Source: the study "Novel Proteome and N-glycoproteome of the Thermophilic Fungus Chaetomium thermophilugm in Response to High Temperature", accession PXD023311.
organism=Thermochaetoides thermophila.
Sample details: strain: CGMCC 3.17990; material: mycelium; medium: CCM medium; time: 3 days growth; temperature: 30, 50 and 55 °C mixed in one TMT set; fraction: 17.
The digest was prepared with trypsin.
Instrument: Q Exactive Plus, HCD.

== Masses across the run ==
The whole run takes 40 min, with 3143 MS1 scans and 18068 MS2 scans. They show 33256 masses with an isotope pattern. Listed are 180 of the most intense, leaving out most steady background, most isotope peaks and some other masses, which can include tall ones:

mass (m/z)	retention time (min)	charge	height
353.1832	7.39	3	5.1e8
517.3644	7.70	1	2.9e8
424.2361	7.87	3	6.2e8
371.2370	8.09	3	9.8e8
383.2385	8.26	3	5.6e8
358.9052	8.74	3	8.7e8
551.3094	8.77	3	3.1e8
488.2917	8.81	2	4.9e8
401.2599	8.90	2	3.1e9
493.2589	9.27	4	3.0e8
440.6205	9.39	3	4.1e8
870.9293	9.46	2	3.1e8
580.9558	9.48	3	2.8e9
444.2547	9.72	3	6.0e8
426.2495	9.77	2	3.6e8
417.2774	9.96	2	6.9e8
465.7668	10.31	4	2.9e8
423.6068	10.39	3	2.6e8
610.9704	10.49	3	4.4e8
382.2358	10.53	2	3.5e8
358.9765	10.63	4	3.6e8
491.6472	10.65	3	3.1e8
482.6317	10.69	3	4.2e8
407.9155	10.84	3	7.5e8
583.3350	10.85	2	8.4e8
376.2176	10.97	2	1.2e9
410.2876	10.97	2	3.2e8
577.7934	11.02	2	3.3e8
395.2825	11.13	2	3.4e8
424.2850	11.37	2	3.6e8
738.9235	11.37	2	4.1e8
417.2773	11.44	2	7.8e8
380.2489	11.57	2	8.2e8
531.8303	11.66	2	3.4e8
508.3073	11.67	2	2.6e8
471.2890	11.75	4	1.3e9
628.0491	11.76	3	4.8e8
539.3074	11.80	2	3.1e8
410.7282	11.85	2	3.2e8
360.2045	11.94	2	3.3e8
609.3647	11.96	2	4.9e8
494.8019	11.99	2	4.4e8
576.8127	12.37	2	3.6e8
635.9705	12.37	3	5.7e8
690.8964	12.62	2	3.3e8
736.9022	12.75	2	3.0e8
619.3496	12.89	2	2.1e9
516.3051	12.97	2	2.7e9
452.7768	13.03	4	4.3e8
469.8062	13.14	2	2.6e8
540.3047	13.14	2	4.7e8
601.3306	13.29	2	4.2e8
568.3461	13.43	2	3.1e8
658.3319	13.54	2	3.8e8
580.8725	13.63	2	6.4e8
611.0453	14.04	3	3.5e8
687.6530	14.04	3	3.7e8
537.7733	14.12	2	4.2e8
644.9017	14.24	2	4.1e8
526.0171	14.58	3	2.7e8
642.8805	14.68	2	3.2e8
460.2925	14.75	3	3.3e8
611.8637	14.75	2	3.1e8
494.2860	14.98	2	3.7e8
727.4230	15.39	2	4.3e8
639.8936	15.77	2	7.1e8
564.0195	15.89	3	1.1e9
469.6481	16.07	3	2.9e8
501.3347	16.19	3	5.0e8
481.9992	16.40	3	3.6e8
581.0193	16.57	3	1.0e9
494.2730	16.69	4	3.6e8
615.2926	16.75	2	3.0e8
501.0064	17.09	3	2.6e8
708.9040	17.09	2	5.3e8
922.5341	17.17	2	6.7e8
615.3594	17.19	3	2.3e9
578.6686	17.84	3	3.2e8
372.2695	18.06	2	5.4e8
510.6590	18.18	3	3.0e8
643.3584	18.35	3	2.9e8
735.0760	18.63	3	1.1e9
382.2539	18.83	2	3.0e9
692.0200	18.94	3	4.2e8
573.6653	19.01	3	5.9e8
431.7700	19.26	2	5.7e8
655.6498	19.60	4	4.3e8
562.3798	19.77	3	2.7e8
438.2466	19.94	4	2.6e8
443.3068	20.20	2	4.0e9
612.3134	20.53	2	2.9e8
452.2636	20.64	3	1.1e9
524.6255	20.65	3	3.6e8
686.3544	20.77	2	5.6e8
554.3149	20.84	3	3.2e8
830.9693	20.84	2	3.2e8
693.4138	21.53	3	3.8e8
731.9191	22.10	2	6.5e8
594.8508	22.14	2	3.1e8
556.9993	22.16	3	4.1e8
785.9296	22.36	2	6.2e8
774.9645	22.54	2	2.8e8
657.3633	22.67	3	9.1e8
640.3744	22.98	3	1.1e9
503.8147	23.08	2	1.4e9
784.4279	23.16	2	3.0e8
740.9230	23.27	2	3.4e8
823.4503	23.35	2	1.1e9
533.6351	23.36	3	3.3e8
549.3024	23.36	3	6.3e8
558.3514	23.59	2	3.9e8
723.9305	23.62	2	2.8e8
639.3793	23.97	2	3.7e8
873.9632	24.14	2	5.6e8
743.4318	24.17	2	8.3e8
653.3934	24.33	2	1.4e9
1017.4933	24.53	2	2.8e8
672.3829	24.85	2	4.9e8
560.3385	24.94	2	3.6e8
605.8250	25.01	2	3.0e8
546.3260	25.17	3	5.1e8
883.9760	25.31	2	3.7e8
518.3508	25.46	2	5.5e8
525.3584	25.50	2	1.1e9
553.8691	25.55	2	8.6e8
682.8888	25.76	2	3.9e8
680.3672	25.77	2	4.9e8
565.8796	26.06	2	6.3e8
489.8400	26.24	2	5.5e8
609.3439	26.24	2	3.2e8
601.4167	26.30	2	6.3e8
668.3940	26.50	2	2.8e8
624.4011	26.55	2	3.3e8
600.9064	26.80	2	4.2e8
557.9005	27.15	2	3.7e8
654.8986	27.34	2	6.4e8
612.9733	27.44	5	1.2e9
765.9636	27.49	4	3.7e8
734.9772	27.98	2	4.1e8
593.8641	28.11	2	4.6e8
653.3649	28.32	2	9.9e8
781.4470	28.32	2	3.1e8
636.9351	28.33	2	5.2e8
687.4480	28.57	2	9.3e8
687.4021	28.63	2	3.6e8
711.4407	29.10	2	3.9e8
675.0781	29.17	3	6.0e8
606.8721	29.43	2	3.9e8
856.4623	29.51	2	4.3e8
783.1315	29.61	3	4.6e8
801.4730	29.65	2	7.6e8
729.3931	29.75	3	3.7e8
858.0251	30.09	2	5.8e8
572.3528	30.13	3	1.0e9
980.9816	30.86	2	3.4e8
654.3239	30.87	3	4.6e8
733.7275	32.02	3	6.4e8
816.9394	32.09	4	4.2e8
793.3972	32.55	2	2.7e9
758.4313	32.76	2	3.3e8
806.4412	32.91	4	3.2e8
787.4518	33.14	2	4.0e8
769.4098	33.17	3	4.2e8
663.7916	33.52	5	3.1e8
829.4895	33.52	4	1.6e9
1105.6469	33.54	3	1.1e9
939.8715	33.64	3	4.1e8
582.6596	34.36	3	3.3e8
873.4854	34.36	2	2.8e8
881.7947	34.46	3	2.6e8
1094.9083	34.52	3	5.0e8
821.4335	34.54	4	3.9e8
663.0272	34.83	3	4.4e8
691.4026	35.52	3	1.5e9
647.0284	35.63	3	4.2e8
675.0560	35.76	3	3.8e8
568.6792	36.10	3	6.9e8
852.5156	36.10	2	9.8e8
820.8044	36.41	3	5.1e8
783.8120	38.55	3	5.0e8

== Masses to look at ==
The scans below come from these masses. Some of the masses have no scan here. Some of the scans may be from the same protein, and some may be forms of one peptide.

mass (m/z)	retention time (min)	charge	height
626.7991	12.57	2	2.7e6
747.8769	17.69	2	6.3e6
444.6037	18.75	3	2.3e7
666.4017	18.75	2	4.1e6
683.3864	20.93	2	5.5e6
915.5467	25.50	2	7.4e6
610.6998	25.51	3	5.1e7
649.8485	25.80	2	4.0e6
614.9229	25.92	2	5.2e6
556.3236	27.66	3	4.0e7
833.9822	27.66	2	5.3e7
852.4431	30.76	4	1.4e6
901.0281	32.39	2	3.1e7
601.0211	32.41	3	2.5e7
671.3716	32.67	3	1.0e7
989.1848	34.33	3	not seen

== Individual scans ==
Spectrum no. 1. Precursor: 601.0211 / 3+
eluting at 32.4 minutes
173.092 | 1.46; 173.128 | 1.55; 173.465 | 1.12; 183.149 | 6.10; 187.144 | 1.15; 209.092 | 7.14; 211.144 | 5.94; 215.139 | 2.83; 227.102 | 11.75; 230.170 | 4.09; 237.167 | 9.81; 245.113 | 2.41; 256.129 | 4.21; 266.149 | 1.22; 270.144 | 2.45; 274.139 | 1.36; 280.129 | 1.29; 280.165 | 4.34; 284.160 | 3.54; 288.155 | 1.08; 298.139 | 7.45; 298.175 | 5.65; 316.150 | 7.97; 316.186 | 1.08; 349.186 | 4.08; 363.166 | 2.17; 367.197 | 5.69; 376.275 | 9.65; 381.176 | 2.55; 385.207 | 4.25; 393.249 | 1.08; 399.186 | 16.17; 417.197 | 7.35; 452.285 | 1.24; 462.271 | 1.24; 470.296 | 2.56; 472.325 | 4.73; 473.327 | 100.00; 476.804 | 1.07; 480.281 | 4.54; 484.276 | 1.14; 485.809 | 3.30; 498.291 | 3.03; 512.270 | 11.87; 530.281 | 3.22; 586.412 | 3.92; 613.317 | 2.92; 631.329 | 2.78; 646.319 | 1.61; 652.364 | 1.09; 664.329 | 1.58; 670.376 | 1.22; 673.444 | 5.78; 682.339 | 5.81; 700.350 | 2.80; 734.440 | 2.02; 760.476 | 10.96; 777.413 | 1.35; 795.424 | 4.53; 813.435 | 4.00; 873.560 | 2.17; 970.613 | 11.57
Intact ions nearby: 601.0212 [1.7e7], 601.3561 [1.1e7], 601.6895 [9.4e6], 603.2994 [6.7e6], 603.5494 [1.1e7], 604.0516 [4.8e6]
Suggested sequence: (ac)-TTATLTSIPLSSLPK(tmt) (0.99)
From: Phosphoribosylaminoimidazole-succinocarboxamide synthase (CTHT_0064510, G0SEP7, Chaetomium thermophilum)
Peak assignments:
376.28  y1
473.33  y2
237.17  y2(2+)
586.41  y3
673.44  y4
760.48  y5
873.56  y6
970.61  y7
485.81  y7(2+)
245.11  b2
316.15  b3
417.20  b4
530.28  b5
631.33  b6
476.80  y7-H2O(2+)
227.10  b2-H2O
298.14  b3-H2O
399.19  b4-H2O
512.27  b5-H2O
613.32  b6-H2O
700.35  b7-H2O
813.44  b8-H2O
288.16  a3
173.09  int. TA
183.15  int. IP-CO
187.14  int. TL-CO
211.14  int. IP
215.14  int. TL
256.13  int. TAT-H2O
274.14  int. TAT
280.17  int. SIP-H2O
298.18  int. SIP
316.19  int. TLT
385.21  int. PLSS
498.29  int. PLSSL
230.17  intact tag

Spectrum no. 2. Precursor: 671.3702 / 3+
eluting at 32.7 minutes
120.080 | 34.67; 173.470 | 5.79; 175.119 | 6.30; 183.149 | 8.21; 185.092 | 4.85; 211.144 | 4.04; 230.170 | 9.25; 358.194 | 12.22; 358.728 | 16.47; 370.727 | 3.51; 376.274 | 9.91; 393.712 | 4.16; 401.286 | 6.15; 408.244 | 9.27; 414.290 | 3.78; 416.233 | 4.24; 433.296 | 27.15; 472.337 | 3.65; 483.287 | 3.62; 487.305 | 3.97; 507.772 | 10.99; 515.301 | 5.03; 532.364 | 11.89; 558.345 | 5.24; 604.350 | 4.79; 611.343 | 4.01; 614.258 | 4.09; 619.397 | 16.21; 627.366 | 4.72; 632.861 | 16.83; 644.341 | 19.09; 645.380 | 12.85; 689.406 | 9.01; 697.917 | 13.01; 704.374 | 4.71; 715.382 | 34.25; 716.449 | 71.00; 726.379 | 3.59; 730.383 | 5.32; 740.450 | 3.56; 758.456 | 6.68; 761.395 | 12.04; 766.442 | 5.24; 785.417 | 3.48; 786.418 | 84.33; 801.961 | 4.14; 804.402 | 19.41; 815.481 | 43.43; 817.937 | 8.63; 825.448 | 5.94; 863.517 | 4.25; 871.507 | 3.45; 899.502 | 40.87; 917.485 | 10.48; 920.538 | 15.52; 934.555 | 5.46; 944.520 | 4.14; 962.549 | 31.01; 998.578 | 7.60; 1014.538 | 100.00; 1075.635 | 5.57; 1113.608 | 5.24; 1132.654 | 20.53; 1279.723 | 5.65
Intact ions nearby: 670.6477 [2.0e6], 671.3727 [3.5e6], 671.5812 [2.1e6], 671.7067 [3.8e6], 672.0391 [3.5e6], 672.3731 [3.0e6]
Suggested sequence: (tmt)-ADVEAALVPLC(cam)QDIIR (0.99)
From: SEC7 domain-containing protein (CTHT_0032010, G0S4X5, Chaetomium thermophilum)
Peak assignments:
175.12  y1
401.29  y3
804.40  y6
917.49  y7
1014.54  y8
507.77  y8(2+)
1113.61  y9
416.23  b2
515.30  b3
644.34  b4
715.38  b5
786.42  b6
899.50  b7
998.58  b8
1279.72  y11-H2O
487.31  a3
871.51  a7
183.15  int. PL-CO
211.14  int. PL
614.26  int. PLC(cam)QD
230.17  intact tag
Likely also present: (tmt)-HMDLVMLTLLNAQER/3 at m/z 671.70, with b4 726.38, y6 730.38, b5 825.45, y8 944.52

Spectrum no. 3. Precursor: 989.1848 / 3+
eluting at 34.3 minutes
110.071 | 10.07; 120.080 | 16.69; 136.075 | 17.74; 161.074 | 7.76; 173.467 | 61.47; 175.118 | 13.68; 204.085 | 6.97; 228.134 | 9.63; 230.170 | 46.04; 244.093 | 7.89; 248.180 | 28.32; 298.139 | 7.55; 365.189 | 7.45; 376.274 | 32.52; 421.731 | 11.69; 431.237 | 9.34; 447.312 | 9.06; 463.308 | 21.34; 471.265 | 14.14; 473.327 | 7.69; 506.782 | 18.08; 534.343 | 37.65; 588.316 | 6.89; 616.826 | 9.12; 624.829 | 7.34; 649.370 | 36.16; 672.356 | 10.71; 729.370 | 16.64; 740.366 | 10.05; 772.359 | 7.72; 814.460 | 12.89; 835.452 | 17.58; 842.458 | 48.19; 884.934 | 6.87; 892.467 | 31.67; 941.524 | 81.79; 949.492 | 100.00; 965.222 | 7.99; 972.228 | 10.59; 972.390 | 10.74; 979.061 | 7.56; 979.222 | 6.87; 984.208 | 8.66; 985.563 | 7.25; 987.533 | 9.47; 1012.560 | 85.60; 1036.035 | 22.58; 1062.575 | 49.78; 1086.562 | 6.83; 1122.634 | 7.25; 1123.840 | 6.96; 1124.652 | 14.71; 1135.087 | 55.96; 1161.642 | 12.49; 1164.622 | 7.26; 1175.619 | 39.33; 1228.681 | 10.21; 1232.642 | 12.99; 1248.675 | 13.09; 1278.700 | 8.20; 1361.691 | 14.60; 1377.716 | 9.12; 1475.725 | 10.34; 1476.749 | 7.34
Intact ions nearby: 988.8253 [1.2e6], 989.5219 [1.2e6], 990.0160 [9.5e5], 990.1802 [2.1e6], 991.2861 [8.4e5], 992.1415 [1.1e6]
Suggested sequence: (tmt)-ADQQGLVAYGEGGLESVLGGWDASK(tmt) (0.90)
From: Aromatic amino acid aminotransferase-like protein (CTHT_0062120, G0SE20, Chaetomium thermophilum)
Peak assignments:
376.27  y1
463.31  y2
534.34  y3
649.37  y4
835.45  y5
892.47  y6
949.49  y7
1062.58  y8
1161.64  y9
1248.68  y10
1377.72  y11
672.36  b4
729.37  b5
842.46  b6
941.52  b7
1012.56  b8
1175.62  b9
1232.64  b10
1361.69  b11
1475.73  b13
814.46  a6
228.13  int. GGL
244.09  int. DQ
136.08  immonium Y
230.17  intact tag

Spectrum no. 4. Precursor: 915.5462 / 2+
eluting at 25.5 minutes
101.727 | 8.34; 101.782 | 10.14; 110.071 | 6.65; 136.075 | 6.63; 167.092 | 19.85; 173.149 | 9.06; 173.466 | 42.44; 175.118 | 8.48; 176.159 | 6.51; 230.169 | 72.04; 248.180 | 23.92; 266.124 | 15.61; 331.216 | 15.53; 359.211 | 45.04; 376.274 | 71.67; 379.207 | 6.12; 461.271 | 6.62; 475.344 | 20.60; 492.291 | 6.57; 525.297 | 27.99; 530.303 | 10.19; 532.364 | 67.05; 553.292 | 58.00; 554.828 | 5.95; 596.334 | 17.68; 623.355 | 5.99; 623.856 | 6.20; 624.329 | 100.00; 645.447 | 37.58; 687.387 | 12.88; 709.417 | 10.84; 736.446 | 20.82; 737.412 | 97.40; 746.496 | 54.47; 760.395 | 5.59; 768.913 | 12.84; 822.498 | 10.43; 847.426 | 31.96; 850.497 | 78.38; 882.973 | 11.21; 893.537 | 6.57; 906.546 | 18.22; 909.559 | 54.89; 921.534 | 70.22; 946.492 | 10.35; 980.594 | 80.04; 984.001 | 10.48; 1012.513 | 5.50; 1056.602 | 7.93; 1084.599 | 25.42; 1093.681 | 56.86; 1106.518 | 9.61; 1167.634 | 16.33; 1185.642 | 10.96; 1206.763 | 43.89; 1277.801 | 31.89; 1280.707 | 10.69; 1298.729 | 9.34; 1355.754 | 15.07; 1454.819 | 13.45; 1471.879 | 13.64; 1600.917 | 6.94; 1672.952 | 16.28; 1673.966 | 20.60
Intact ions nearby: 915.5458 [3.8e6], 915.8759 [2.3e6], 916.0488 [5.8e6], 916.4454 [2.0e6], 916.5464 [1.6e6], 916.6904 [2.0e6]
Suggested sequence: (tmt)-EH(cam)ALLAYTLGVK(tmt) (0.90)
From: Elongation factor 1-alpha (CTHT_0012210, G0S136, Chaetomium thermophilum)
Peak assignments:
376.27  y1
475.34  y2
532.36  y3
645.45  y4
746.50  y5
909.56  y6
980.59  y7
1093.68  y8
1206.76  y9
1277.80  y10
1471.88  y11
736.45  y11(2+)
359.21  b1
553.29  b2
624.33  b3
737.41  b4
850.50  b5
921.53  b6
461.27  b6(2+)
1084.60  b7
1185.64  b8
1298.73  b9
1355.75  b10
1454.82  b11
1167.63  b8-H2O
1280.71  b9-H2O
331.22  a1
525.30  a2
596.33  a3
709.42  a4
822.50  a5
893.54  a6
1056.60  a7
906.55  precursor-H2O(2+)
266.12  int. H(cam)A
379.21  int. H(cam)AL
492.29  int. H(cam)ALL
110.07  immonium H
136.08  immonium Y
230.17  intact tag

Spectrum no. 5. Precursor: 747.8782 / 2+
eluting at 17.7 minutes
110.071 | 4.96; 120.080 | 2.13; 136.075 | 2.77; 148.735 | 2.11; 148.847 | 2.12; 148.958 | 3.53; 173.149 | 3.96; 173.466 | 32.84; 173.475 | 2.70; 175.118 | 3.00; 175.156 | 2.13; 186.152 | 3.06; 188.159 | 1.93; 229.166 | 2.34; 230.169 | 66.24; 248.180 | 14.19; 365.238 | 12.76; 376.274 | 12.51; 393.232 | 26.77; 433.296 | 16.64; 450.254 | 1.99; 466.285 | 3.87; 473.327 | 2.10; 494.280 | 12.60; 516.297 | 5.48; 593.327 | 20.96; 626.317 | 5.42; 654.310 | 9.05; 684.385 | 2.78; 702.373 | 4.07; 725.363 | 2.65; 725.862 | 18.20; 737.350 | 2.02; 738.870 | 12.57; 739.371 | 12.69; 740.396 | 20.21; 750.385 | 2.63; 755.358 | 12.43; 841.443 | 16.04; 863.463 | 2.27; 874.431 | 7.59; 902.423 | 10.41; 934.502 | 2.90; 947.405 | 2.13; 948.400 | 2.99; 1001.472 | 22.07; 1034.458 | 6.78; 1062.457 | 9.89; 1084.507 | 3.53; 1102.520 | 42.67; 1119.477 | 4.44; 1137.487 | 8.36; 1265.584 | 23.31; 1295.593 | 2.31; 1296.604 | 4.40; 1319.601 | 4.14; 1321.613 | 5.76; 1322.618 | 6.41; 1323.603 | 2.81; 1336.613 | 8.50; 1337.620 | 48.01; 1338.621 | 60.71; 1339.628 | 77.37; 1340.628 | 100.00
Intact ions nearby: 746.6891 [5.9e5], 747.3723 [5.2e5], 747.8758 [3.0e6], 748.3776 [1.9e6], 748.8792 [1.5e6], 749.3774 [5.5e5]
Suggested sequence: (tmt)-YTC(cam)TFC(cam)GK(tmt) (0.99)
From: 60S ribosomal protein L43-like protein (CTHT_0026110, G0S6B0, Chaetomium thermophilum)
Peak assignments:
376.27  y1
433.30  y2
593.33  y3
740.40  y4
841.44  y5
1001.47  y6
1102.52  y7
393.23  b1
494.28  b2
654.31  b3
755.36  b4
902.42  b5
1062.46  b6
1119.48  b7
1084.51  y7-H2O
737.35  b4-H2O
365.24  a1
466.29  a2
626.32  a3
874.43  a5
1034.46  a6
738.87  precursor-H2O(2+)
120.08  immonium F
136.08  immonium Y
230.17  intact tag
739.37  precursor-H2O(2+) isotope

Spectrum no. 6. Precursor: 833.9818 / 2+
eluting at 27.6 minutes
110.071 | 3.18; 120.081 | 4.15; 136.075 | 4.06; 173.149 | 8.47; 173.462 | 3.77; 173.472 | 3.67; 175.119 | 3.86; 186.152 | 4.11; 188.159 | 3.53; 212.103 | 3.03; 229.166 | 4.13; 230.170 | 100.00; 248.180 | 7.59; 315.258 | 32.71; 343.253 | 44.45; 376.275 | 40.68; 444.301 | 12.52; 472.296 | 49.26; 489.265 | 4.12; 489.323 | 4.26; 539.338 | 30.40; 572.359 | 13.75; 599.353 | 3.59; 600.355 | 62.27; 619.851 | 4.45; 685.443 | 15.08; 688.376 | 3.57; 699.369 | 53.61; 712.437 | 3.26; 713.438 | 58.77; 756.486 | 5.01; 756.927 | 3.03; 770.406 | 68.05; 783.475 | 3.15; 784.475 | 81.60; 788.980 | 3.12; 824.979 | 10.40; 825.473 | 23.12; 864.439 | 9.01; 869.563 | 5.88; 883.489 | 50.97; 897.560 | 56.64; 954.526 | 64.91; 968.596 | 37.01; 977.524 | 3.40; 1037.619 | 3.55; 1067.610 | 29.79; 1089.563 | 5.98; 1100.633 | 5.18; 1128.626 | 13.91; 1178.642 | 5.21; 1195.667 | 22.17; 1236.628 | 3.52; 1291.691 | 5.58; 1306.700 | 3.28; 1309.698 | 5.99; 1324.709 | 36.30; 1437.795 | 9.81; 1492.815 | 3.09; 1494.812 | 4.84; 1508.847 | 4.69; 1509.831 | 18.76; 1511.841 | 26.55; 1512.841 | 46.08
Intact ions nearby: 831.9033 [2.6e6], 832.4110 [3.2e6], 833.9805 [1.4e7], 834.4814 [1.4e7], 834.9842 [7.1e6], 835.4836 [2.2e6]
Suggested sequence: (tmt)-IEQLALAC(cam)YK(tmt) (0.99)
From: Phosphoribosylaminoimidazole-succinocarboxamide synthase (CTHT_0064510, G0SEP7, Chaetomium thermophilum)
Peak assignments:
376.28  y1
539.34  y2
699.37  y3
770.41  y4
883.49  y5
954.53  y6
1067.61  y7
1195.67  y8
1324.71  y9
343.25  b1
472.30  b2
600.36  b3
713.44  b4
784.48  b5
897.56  b6
968.60  b7
1128.63  b8
1291.69  b9
1178.64  y8-NH3
1306.70  y9-H2O
315.26  a1
444.30  a2
572.36  a3
685.44  a4
869.56  a6
1100.63  a8
824.98  precursor-H2O(2+)
825.47  precursor-NH3(2+)
136.08  immonium Y
230.17  intact tag

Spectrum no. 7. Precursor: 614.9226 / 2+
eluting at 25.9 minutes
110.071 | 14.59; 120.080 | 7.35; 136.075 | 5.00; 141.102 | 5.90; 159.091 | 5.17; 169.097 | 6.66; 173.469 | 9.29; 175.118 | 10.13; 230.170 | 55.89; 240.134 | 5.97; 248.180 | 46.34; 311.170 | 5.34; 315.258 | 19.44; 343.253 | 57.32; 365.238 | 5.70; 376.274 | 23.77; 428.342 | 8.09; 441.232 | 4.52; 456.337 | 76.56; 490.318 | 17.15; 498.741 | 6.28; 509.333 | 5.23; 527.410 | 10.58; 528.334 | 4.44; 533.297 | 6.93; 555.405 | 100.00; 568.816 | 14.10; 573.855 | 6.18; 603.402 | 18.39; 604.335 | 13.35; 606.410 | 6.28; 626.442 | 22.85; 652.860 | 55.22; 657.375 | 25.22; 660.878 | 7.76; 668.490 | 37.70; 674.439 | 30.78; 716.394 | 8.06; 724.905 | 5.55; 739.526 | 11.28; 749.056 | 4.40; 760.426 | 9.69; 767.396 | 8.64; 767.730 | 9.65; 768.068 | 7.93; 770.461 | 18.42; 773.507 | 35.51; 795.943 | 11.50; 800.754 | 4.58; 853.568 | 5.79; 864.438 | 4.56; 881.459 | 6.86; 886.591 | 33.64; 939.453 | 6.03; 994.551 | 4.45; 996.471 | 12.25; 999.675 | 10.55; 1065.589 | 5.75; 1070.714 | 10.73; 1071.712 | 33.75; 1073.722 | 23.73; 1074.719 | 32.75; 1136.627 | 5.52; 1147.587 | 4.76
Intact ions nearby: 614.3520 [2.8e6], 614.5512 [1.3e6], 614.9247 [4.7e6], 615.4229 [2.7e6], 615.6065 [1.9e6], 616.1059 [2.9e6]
Suggested sequence: (tmt)-LIVALNK(tmt) (0.75) or (tmt)-LIVAINK(tmt) (0.20) or (tmt)-IIVAINK(tmt) (0.05)
From: Elongation factor 1-alpha (CTHT_0012210, G0S136, Chaetomium thermophilum)
Peak assignments for the first candidate:
376.27  y1
490.32  y2
603.40  y3
674.44  y4
773.51  y5
886.59  y6
343.25  b1
456.34  b2
555.41  b3
626.44  b4
739.53  b5
853.57  b6
315.26  a1
428.34  a2
527.41  a3
606.41  precursor-NH3(2+)
230.17  intact tag

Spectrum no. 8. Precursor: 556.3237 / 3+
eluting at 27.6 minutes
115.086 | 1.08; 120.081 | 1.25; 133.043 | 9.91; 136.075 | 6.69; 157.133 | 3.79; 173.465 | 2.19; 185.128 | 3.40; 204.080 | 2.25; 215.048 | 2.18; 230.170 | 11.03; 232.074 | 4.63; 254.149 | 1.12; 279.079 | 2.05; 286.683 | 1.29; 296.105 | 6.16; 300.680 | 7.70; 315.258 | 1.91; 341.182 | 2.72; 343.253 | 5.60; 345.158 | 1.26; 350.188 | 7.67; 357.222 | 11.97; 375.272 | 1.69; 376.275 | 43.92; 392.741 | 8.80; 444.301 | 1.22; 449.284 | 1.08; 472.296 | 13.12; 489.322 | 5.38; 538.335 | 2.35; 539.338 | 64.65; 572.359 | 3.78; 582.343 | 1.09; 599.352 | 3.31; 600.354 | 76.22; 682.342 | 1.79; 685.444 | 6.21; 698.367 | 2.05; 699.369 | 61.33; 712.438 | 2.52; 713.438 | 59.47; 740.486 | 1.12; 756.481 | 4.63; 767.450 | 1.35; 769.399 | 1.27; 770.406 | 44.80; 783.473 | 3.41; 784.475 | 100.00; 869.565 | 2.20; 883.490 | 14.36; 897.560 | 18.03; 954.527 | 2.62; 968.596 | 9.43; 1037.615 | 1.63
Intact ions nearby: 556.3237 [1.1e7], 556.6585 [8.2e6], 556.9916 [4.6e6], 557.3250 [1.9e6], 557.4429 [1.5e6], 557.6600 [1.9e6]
The same neutral mass as scan 6, in a different charge state and at about the same time. Recurring here: scan 6's b6, b7, y1, y2, y3, y4, y5 and y6.
Suggested sequence: (tmt)-IEQLALAC(cam)YK(tmt) (0.99)
From: Phosphoribosylaminoimidazole-succinocarboxamide synthase (CTHT_0064510, G0SEP7, Chaetomium thermophilum)
Peak assignments:
376.28  y1
539.34  y2
699.37  y3
350.19  y3(2+)
770.41  y4
883.49  y5
954.53  y6
343.25  b1
472.30  b2
600.35  b3
713.44  b4
784.48  b5
897.56  b6
968.60  b7
682.34  y3-NH3
582.34  b3-H2O
767.45  b5-NH3
315.26  a1
444.30  a2
572.36  a3
685.44  a4
756.48  a5
869.57  a6
157.13  int. LA-CO
185.13  int. LA
204.08  int. AC(cam)-CO
232.07  int. AC(cam)
345.16  int. LAC(cam)
133.04  immonium C(cam)
136.08  immonium Y
230.17  intact tag

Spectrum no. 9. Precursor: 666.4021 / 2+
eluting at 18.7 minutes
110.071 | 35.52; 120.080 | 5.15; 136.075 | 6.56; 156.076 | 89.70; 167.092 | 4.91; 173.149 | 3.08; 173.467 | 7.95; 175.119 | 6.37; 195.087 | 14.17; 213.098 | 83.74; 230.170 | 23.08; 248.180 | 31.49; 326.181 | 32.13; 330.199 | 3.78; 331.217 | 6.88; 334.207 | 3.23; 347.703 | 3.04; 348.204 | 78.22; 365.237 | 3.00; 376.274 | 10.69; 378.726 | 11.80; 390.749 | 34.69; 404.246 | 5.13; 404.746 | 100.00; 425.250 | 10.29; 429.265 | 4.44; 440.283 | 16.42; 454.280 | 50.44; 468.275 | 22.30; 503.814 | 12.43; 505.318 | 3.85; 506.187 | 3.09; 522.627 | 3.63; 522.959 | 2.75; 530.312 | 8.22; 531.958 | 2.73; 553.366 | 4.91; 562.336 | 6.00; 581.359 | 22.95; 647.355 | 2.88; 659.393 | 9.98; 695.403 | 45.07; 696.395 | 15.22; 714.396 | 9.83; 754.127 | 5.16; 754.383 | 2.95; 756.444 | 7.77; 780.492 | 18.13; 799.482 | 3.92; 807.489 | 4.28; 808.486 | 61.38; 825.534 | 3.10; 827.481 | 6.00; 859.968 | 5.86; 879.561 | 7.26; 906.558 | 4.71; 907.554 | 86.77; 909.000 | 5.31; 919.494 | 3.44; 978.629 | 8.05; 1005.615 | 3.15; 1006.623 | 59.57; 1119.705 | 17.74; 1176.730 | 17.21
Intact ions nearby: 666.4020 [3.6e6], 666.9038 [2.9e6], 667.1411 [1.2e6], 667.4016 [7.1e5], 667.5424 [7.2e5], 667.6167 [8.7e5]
Suggested sequence: (tmt)-THINIVVIGH (0.99)
From: Elongation factor 1-alpha (CTHT_0012210, G0S136, Chaetomium thermophilum)
Peak assignments:
156.08  y1
213.10  y2
326.18  y3
425.25  y4
331.22  b1
468.28  b2
581.36  b3
695.40  b4
808.49  b5
404.75  b5(2+)
907.55  b6
454.28  b6(2+)
1006.62  b7
503.81  b7(2+)
1119.71  b8
1176.73  b9
195.09  y2-H2O
440.28  a2
553.37  a3
780.49  a5
879.56  a6
978.63  a7
110.07  immonium H
230.17  intact tag

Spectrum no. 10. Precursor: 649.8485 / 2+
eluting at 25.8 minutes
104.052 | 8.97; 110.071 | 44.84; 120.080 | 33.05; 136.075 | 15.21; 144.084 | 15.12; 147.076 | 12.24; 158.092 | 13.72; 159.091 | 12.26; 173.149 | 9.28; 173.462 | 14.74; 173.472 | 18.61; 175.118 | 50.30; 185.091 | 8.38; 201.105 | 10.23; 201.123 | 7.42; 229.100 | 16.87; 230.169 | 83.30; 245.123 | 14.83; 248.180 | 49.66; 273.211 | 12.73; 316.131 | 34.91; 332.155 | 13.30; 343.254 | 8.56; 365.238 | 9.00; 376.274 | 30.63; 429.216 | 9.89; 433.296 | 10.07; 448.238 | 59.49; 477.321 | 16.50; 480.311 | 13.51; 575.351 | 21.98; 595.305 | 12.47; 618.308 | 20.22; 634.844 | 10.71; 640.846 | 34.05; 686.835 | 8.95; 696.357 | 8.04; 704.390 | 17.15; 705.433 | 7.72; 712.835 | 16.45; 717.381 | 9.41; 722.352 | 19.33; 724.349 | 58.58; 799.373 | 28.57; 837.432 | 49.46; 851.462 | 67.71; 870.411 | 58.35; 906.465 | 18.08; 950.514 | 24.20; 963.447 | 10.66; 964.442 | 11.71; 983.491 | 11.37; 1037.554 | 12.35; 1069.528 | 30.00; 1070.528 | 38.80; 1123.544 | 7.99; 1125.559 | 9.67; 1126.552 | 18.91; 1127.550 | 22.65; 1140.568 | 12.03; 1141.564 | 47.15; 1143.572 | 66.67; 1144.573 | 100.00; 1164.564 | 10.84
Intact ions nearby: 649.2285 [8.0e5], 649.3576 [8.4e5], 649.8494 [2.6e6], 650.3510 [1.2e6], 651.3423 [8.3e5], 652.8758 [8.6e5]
Suggested sequence: (tmt)-W(diox)FEILSSR (0.90)
From: Phosphoribosylaminoimidazole-succinocarboxamide synthase (CTHT_0064510, G0SEP7, Chaetomium thermophilum)
Peak assignments:
175.12  y1
575.35  y5
704.39  y6
851.46  y7
448.24  b1
595.31  b2
724.35  b3
837.43  b4
950.51  b5
1037.55  b6
158.09  y1-NH3
245.12  y2-NH3
332.16  y3-NH3
696.36  a3
640.85  precursor-H2O(2+)
120.08  immonium F
159.09  immonium W
230.17  intact tag

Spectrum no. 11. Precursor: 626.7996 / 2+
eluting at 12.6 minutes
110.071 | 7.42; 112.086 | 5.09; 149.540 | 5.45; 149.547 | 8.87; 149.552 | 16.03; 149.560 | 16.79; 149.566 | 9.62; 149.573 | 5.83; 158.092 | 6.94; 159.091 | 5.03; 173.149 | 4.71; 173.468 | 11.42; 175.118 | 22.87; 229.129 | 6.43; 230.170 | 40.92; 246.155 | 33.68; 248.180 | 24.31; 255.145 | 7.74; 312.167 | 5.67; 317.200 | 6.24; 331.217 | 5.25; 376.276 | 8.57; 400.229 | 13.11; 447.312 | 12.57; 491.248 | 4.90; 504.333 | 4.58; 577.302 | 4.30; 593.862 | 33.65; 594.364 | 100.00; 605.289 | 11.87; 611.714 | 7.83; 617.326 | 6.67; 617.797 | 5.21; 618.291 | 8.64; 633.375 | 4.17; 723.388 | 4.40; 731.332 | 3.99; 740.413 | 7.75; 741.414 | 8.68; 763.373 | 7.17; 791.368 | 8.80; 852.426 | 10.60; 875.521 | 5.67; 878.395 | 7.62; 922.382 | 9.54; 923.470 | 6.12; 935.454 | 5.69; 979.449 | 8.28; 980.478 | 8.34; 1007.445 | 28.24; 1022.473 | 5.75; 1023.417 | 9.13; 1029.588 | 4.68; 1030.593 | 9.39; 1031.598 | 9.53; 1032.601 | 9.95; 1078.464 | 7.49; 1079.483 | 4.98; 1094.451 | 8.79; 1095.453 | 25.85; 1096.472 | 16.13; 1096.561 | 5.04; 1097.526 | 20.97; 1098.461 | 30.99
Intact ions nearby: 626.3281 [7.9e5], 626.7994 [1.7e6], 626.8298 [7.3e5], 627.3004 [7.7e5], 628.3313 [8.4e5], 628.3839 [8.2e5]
Suggested sequence: (tmt)-TC(cam)NWSEAR (0.99)
From: Elongation factor 1-alpha (CTHT_0012210, G0S136, Chaetomium thermophilum)
Peak assignments:
175.12  y1
246.16  y2
922.38  y7
331.22  b1
491.25  b2
605.29  b3
791.37  b4
878.40  b5
1007.45  b6
158.09  y1-NH3
229.13  y2-NH3
763.37  a4
979.45  a6
617.80  precursor-H2O(2+)
618.29  precursor-NH3(2+)
112.09  immonium R-NH3
159.09  immonium W
230.17  intact tag

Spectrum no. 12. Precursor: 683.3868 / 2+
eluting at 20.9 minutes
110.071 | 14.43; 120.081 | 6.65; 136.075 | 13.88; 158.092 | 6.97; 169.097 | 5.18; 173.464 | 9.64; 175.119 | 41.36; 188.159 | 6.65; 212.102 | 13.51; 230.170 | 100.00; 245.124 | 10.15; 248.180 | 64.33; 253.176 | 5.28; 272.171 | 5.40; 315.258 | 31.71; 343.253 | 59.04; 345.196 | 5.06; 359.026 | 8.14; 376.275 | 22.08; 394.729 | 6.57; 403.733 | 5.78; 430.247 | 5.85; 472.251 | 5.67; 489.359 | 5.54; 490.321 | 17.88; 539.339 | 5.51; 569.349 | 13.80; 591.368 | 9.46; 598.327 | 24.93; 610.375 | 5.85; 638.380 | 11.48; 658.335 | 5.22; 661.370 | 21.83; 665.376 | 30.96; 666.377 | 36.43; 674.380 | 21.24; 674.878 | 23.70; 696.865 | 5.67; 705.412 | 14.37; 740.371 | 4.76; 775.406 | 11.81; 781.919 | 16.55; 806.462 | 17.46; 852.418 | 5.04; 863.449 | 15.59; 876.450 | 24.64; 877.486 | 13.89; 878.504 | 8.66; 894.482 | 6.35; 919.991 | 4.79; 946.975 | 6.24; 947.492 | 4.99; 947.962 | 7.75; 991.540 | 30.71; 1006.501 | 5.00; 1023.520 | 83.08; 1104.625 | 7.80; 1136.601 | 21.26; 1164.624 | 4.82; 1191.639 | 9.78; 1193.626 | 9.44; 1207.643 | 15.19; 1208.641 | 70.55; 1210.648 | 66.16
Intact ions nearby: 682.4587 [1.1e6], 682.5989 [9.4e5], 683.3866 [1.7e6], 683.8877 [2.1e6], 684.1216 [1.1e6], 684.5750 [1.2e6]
Suggested sequence: (tmt)-IFTNTANLSR (0.99)
From: SEC7 domain-containing protein (CTHT_0032010, G0S4X5, Chaetomium thermophilum)
Peak assignments:
175.12  y1
775.41  y7
876.45  y8
1023.52  y9
343.25  b1
490.32  b2
591.37  b3
705.41  b4
806.46  b5
877.49  b6
991.54  b7
1104.63  b8
158.09  y1-NH3
245.12  y2-NH3
472.25  y4-NH3
1006.50  y9-NH3
315.26  a1
674.38  precursor-H2O(2+)
674.88  precursor-NH3(2+)
120.08  immonium F
230.17  intact tag

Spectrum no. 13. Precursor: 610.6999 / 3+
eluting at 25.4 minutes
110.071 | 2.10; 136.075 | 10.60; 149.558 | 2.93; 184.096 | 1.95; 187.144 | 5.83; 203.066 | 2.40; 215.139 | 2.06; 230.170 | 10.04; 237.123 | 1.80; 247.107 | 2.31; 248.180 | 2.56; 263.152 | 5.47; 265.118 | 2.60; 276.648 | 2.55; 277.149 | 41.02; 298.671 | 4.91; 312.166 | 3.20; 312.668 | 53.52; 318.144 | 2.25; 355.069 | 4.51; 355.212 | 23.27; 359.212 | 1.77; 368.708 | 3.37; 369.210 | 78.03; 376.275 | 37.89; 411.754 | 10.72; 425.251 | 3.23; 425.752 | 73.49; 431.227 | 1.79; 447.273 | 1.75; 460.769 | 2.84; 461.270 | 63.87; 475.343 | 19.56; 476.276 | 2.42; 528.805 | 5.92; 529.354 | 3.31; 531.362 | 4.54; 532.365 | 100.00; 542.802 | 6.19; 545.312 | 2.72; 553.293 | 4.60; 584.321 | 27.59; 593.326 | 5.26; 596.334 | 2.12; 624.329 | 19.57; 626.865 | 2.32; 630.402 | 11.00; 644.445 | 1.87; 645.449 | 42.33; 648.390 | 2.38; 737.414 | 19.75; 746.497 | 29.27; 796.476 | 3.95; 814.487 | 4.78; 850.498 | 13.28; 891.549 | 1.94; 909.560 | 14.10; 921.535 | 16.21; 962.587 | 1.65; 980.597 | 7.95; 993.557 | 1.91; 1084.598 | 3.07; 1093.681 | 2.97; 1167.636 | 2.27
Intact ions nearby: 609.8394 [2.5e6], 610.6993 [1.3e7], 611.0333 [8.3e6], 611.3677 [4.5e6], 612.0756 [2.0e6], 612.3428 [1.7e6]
Same neutral mass as scan 4, at another charge and at about the same time. Shared peaks include scan 4's y1, y2, y3, y4, y5, y6, y7 and y8.
Suggested sequence: (tmt)-EH(cam)ALLAYTLGVK(tmt) (0.90)
From: Elongation factor 1-alpha (CTHT_0012210, G0S136, Chaetomium thermophilum)
Peak assignments:
376.28  y1
475.34  y2
532.37  y3
645.45  y4
746.50  y5
909.56  y6
980.60  y7
1093.68  y8
359.21  b1
553.29  b2
277.15  b2(2+)
624.33  b3
312.67  b3(2+)
737.41  b4
369.21  b4(2+)
850.50  b5
425.75  b5(2+)
921.54  b6
461.27  b6(2+)
1084.60  b7
542.80  b7(2+)
593.33  b8(2+)
891.55  y6-H2O
962.59  y7-H2O
630.40  y10-H2O(2+)
1167.64  b8-H2O
584.32  b8-H2O(2+)
596.33  a3
187.14  int. TL-CO
215.14  int. TL
237.12  int. YT-CO
247.11  int. YT-H2O
265.12  int. YT
110.07  immonium H
136.08  immonium Y
230.17  intact tag

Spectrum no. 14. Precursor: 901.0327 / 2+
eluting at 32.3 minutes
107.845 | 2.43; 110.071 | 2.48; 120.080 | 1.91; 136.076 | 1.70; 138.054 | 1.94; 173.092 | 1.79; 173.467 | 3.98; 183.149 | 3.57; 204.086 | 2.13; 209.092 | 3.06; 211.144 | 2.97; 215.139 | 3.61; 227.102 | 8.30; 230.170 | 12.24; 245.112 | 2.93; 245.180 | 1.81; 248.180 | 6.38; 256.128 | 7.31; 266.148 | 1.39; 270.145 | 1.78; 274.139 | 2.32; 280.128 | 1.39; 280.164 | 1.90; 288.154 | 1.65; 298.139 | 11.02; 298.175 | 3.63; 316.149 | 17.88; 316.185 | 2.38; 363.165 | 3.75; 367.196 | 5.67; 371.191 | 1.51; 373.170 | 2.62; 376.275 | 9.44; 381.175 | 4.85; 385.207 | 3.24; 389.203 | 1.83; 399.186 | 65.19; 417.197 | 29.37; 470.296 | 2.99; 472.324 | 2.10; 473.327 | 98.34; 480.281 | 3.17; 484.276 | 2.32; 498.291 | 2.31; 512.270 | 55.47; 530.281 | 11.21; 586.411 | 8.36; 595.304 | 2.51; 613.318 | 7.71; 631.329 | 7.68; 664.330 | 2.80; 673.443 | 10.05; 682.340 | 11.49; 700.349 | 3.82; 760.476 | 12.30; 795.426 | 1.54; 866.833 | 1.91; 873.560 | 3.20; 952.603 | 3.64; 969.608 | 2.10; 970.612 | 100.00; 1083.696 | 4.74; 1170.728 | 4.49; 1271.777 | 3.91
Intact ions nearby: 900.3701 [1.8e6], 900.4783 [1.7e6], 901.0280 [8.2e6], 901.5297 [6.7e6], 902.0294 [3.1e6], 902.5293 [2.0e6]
Same neutral mass as scan 1, at another charge and at about the same time. Shared peaks include scan 1's b6, y1, y2, y3, y4, y5, y6 and y7.
Suggested sequence: (ac)-TTATLTSIPLSSLPK(tmt) (0.90)
From: Phosphoribosylaminoimidazole-succinocarboxamide synthase (CTHT_0064510, G0SEP7, Chaetomium thermophilum)
Peak assignments:
376.28  y1
473.33  y2
586.41  y3
673.44  y4
760.48  y5
873.56  y6
970.61  y7
1083.70  y8
1170.73  y9
1271.78  y10
245.11  b2
316.15  b3
417.20  b4
530.28  b5
631.33  b6
952.60  y7-H2O
227.10  b2-H2O
298.14  b3-H2O
399.19  b4-H2O
512.27  b5-H2O
613.32  b6-H2O
700.35  b7-H2O
288.15  a3
389.20  a4
173.09  int. TA
183.15  int. IP-CO
211.14  int. IP
215.14  int. TL
256.13  int. TAT-H2O
274.14  int. TAT
280.16  int. SIP-H2O
298.18  int. SIP
316.19  int. TLT
385.21  int. PLSS
498.29  int. PLSSL
230.17  intact tag

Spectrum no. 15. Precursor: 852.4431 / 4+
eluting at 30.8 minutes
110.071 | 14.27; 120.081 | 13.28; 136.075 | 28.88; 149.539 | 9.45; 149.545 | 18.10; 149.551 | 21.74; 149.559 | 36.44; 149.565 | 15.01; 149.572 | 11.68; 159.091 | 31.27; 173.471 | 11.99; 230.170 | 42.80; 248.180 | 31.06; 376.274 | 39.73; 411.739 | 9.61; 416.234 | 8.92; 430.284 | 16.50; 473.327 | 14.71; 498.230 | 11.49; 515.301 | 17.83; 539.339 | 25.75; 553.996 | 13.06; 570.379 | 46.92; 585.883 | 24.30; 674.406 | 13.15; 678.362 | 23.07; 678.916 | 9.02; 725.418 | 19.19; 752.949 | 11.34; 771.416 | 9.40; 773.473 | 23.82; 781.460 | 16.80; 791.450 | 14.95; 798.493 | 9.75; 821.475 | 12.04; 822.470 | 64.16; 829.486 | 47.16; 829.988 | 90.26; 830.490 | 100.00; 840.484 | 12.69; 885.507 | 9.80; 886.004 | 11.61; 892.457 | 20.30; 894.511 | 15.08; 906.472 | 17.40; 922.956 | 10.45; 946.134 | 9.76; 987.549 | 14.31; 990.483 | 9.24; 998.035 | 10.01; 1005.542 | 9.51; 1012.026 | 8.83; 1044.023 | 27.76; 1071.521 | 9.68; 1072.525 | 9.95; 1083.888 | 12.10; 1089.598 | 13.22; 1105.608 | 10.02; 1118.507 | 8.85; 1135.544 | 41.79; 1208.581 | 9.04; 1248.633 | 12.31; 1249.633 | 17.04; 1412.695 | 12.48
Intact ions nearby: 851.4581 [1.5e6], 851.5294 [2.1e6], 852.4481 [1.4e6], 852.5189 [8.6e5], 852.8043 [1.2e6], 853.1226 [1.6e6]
Suggested sequence: (tmt)-TVPFVPISGFHGDNM(ox)LEPTNNAPWYK(tmt) selected as M+1 (0.80)
From: Elongation factor 1-alpha (CTHT_0012210, G0S136, Chaetomium thermophilum), if the peptide is right
Peak assignments:
376.27  y1
539.34  y2
725.42  y3
822.47  y4
411.74  y4(2+)
430.28  b2
674.41  b4
773.47  b5
922.96  b15(2+)
1044.02  b17(2+)
498.23  int. PTNNA
110.07  immonium H
120.08  immonium F
136.08  immonium Y
159.09  immonium W
230.17  intact tag

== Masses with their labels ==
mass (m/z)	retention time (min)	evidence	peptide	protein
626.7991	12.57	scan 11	(tmt)-TC(cam)NWSEAR	Elongation factor 1-alpha (G0S136)
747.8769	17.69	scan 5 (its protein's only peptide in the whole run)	(tmt)-YTC(cam)TFC(cam)GK(tmt)	60S ribosomal protein L43-like protein (G0S6B0) (rests on one peptide)
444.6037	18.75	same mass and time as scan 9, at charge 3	(tmt)-THINIVVIGH	Elongation factor 1-alpha (G0S136)
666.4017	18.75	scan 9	(tmt)-THINIVVIGH	Elongation factor 1-alpha (G0S136)
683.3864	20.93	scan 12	(tmt)-IFTNTANLSR	SEC7 domain-containing protein (G0S4X5)
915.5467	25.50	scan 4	(tmt)-EH(cam)ALLAYTLGVK(tmt)	Elongation factor 1-alpha (G0S136)
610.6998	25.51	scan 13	(tmt)-EH(cam)ALLAYTLGVK(tmt)	Elongation factor 1-alpha (G0S136)
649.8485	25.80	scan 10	(tmt)-W(diox)FEILSSR	Phosphoribosylaminoimidazole-succinocarboxamide synthase (G0SEP7)
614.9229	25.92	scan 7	(tmt)-LIVALNK(tmt) (I or L uncertain)	Elongation factor 1-alpha (G0S136)
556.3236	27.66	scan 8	(tmt)-IEQLALAC(cam)YK(tmt)	Phosphoribosylaminoimidazole-succinocarboxamide synthase (G0SEP7)
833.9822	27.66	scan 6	(tmt)-IEQLALAC(cam)YK(tmt)	Phosphoribosylaminoimidazole-succinocarboxamide synthase (G0SEP7)
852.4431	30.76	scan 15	(tmt)-TVPFVPISGFHGDNM(ox)LEPTNNAPWYK(tmt) selected as M+1 (uncertain)	Elongation factor 1-alpha (G0S136), if the peptide is right
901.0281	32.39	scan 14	(ac)-TTATLTSIPLSSLPK(tmt)	Phosphoribosylaminoimidazole-succinocarboxamide synthase (G0SEP7)
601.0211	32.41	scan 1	(ac)-TTATLTSIPLSSLPK(tmt)	Phosphoribosylaminoimidazole-succinocarboxamide synthase (G0SEP7)
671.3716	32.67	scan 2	(tmt)-ADVEAALVPLC(cam)QDIIR	SEC7 domain-containing protein (G0S4X5)
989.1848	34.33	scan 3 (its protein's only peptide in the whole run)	(tmt)-ADQQGLVAYGEGGLESVLGGWDASK(tmt)	Aromatic amino acid aminotransferase-like protein (G0SE20) (rests on one peptide)

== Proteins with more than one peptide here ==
- Scans 1, 6, 8, 10 and 14: 3 peptides of Phosphoribosylaminoimidazole-succinocarboxamide synthase (CTHT_0064510, G0SEP7, Chaetomium thermophilum). These scans cover residues 2-16, 58-65 and 180-189 of its 302 residues.
- Scans 2 and 12: 2 peptides of SEC7 domain-containing protein (CTHT_0032010, G0S4X5, Chaetomium thermophilum). These scans cover residues 1075-1084 and 1723-1738 of its 1861 residues.
- Scans 4, 7, 9, 11 and 13: 4 peptides of Elongation factor 1-alpha (CTHT_0012210, G0S136, Chaetomium thermophilum). These scans cover residues 7-16, 136-147, 149-155 and 158-165 of its 460 residues. Scan 15 may belong here too.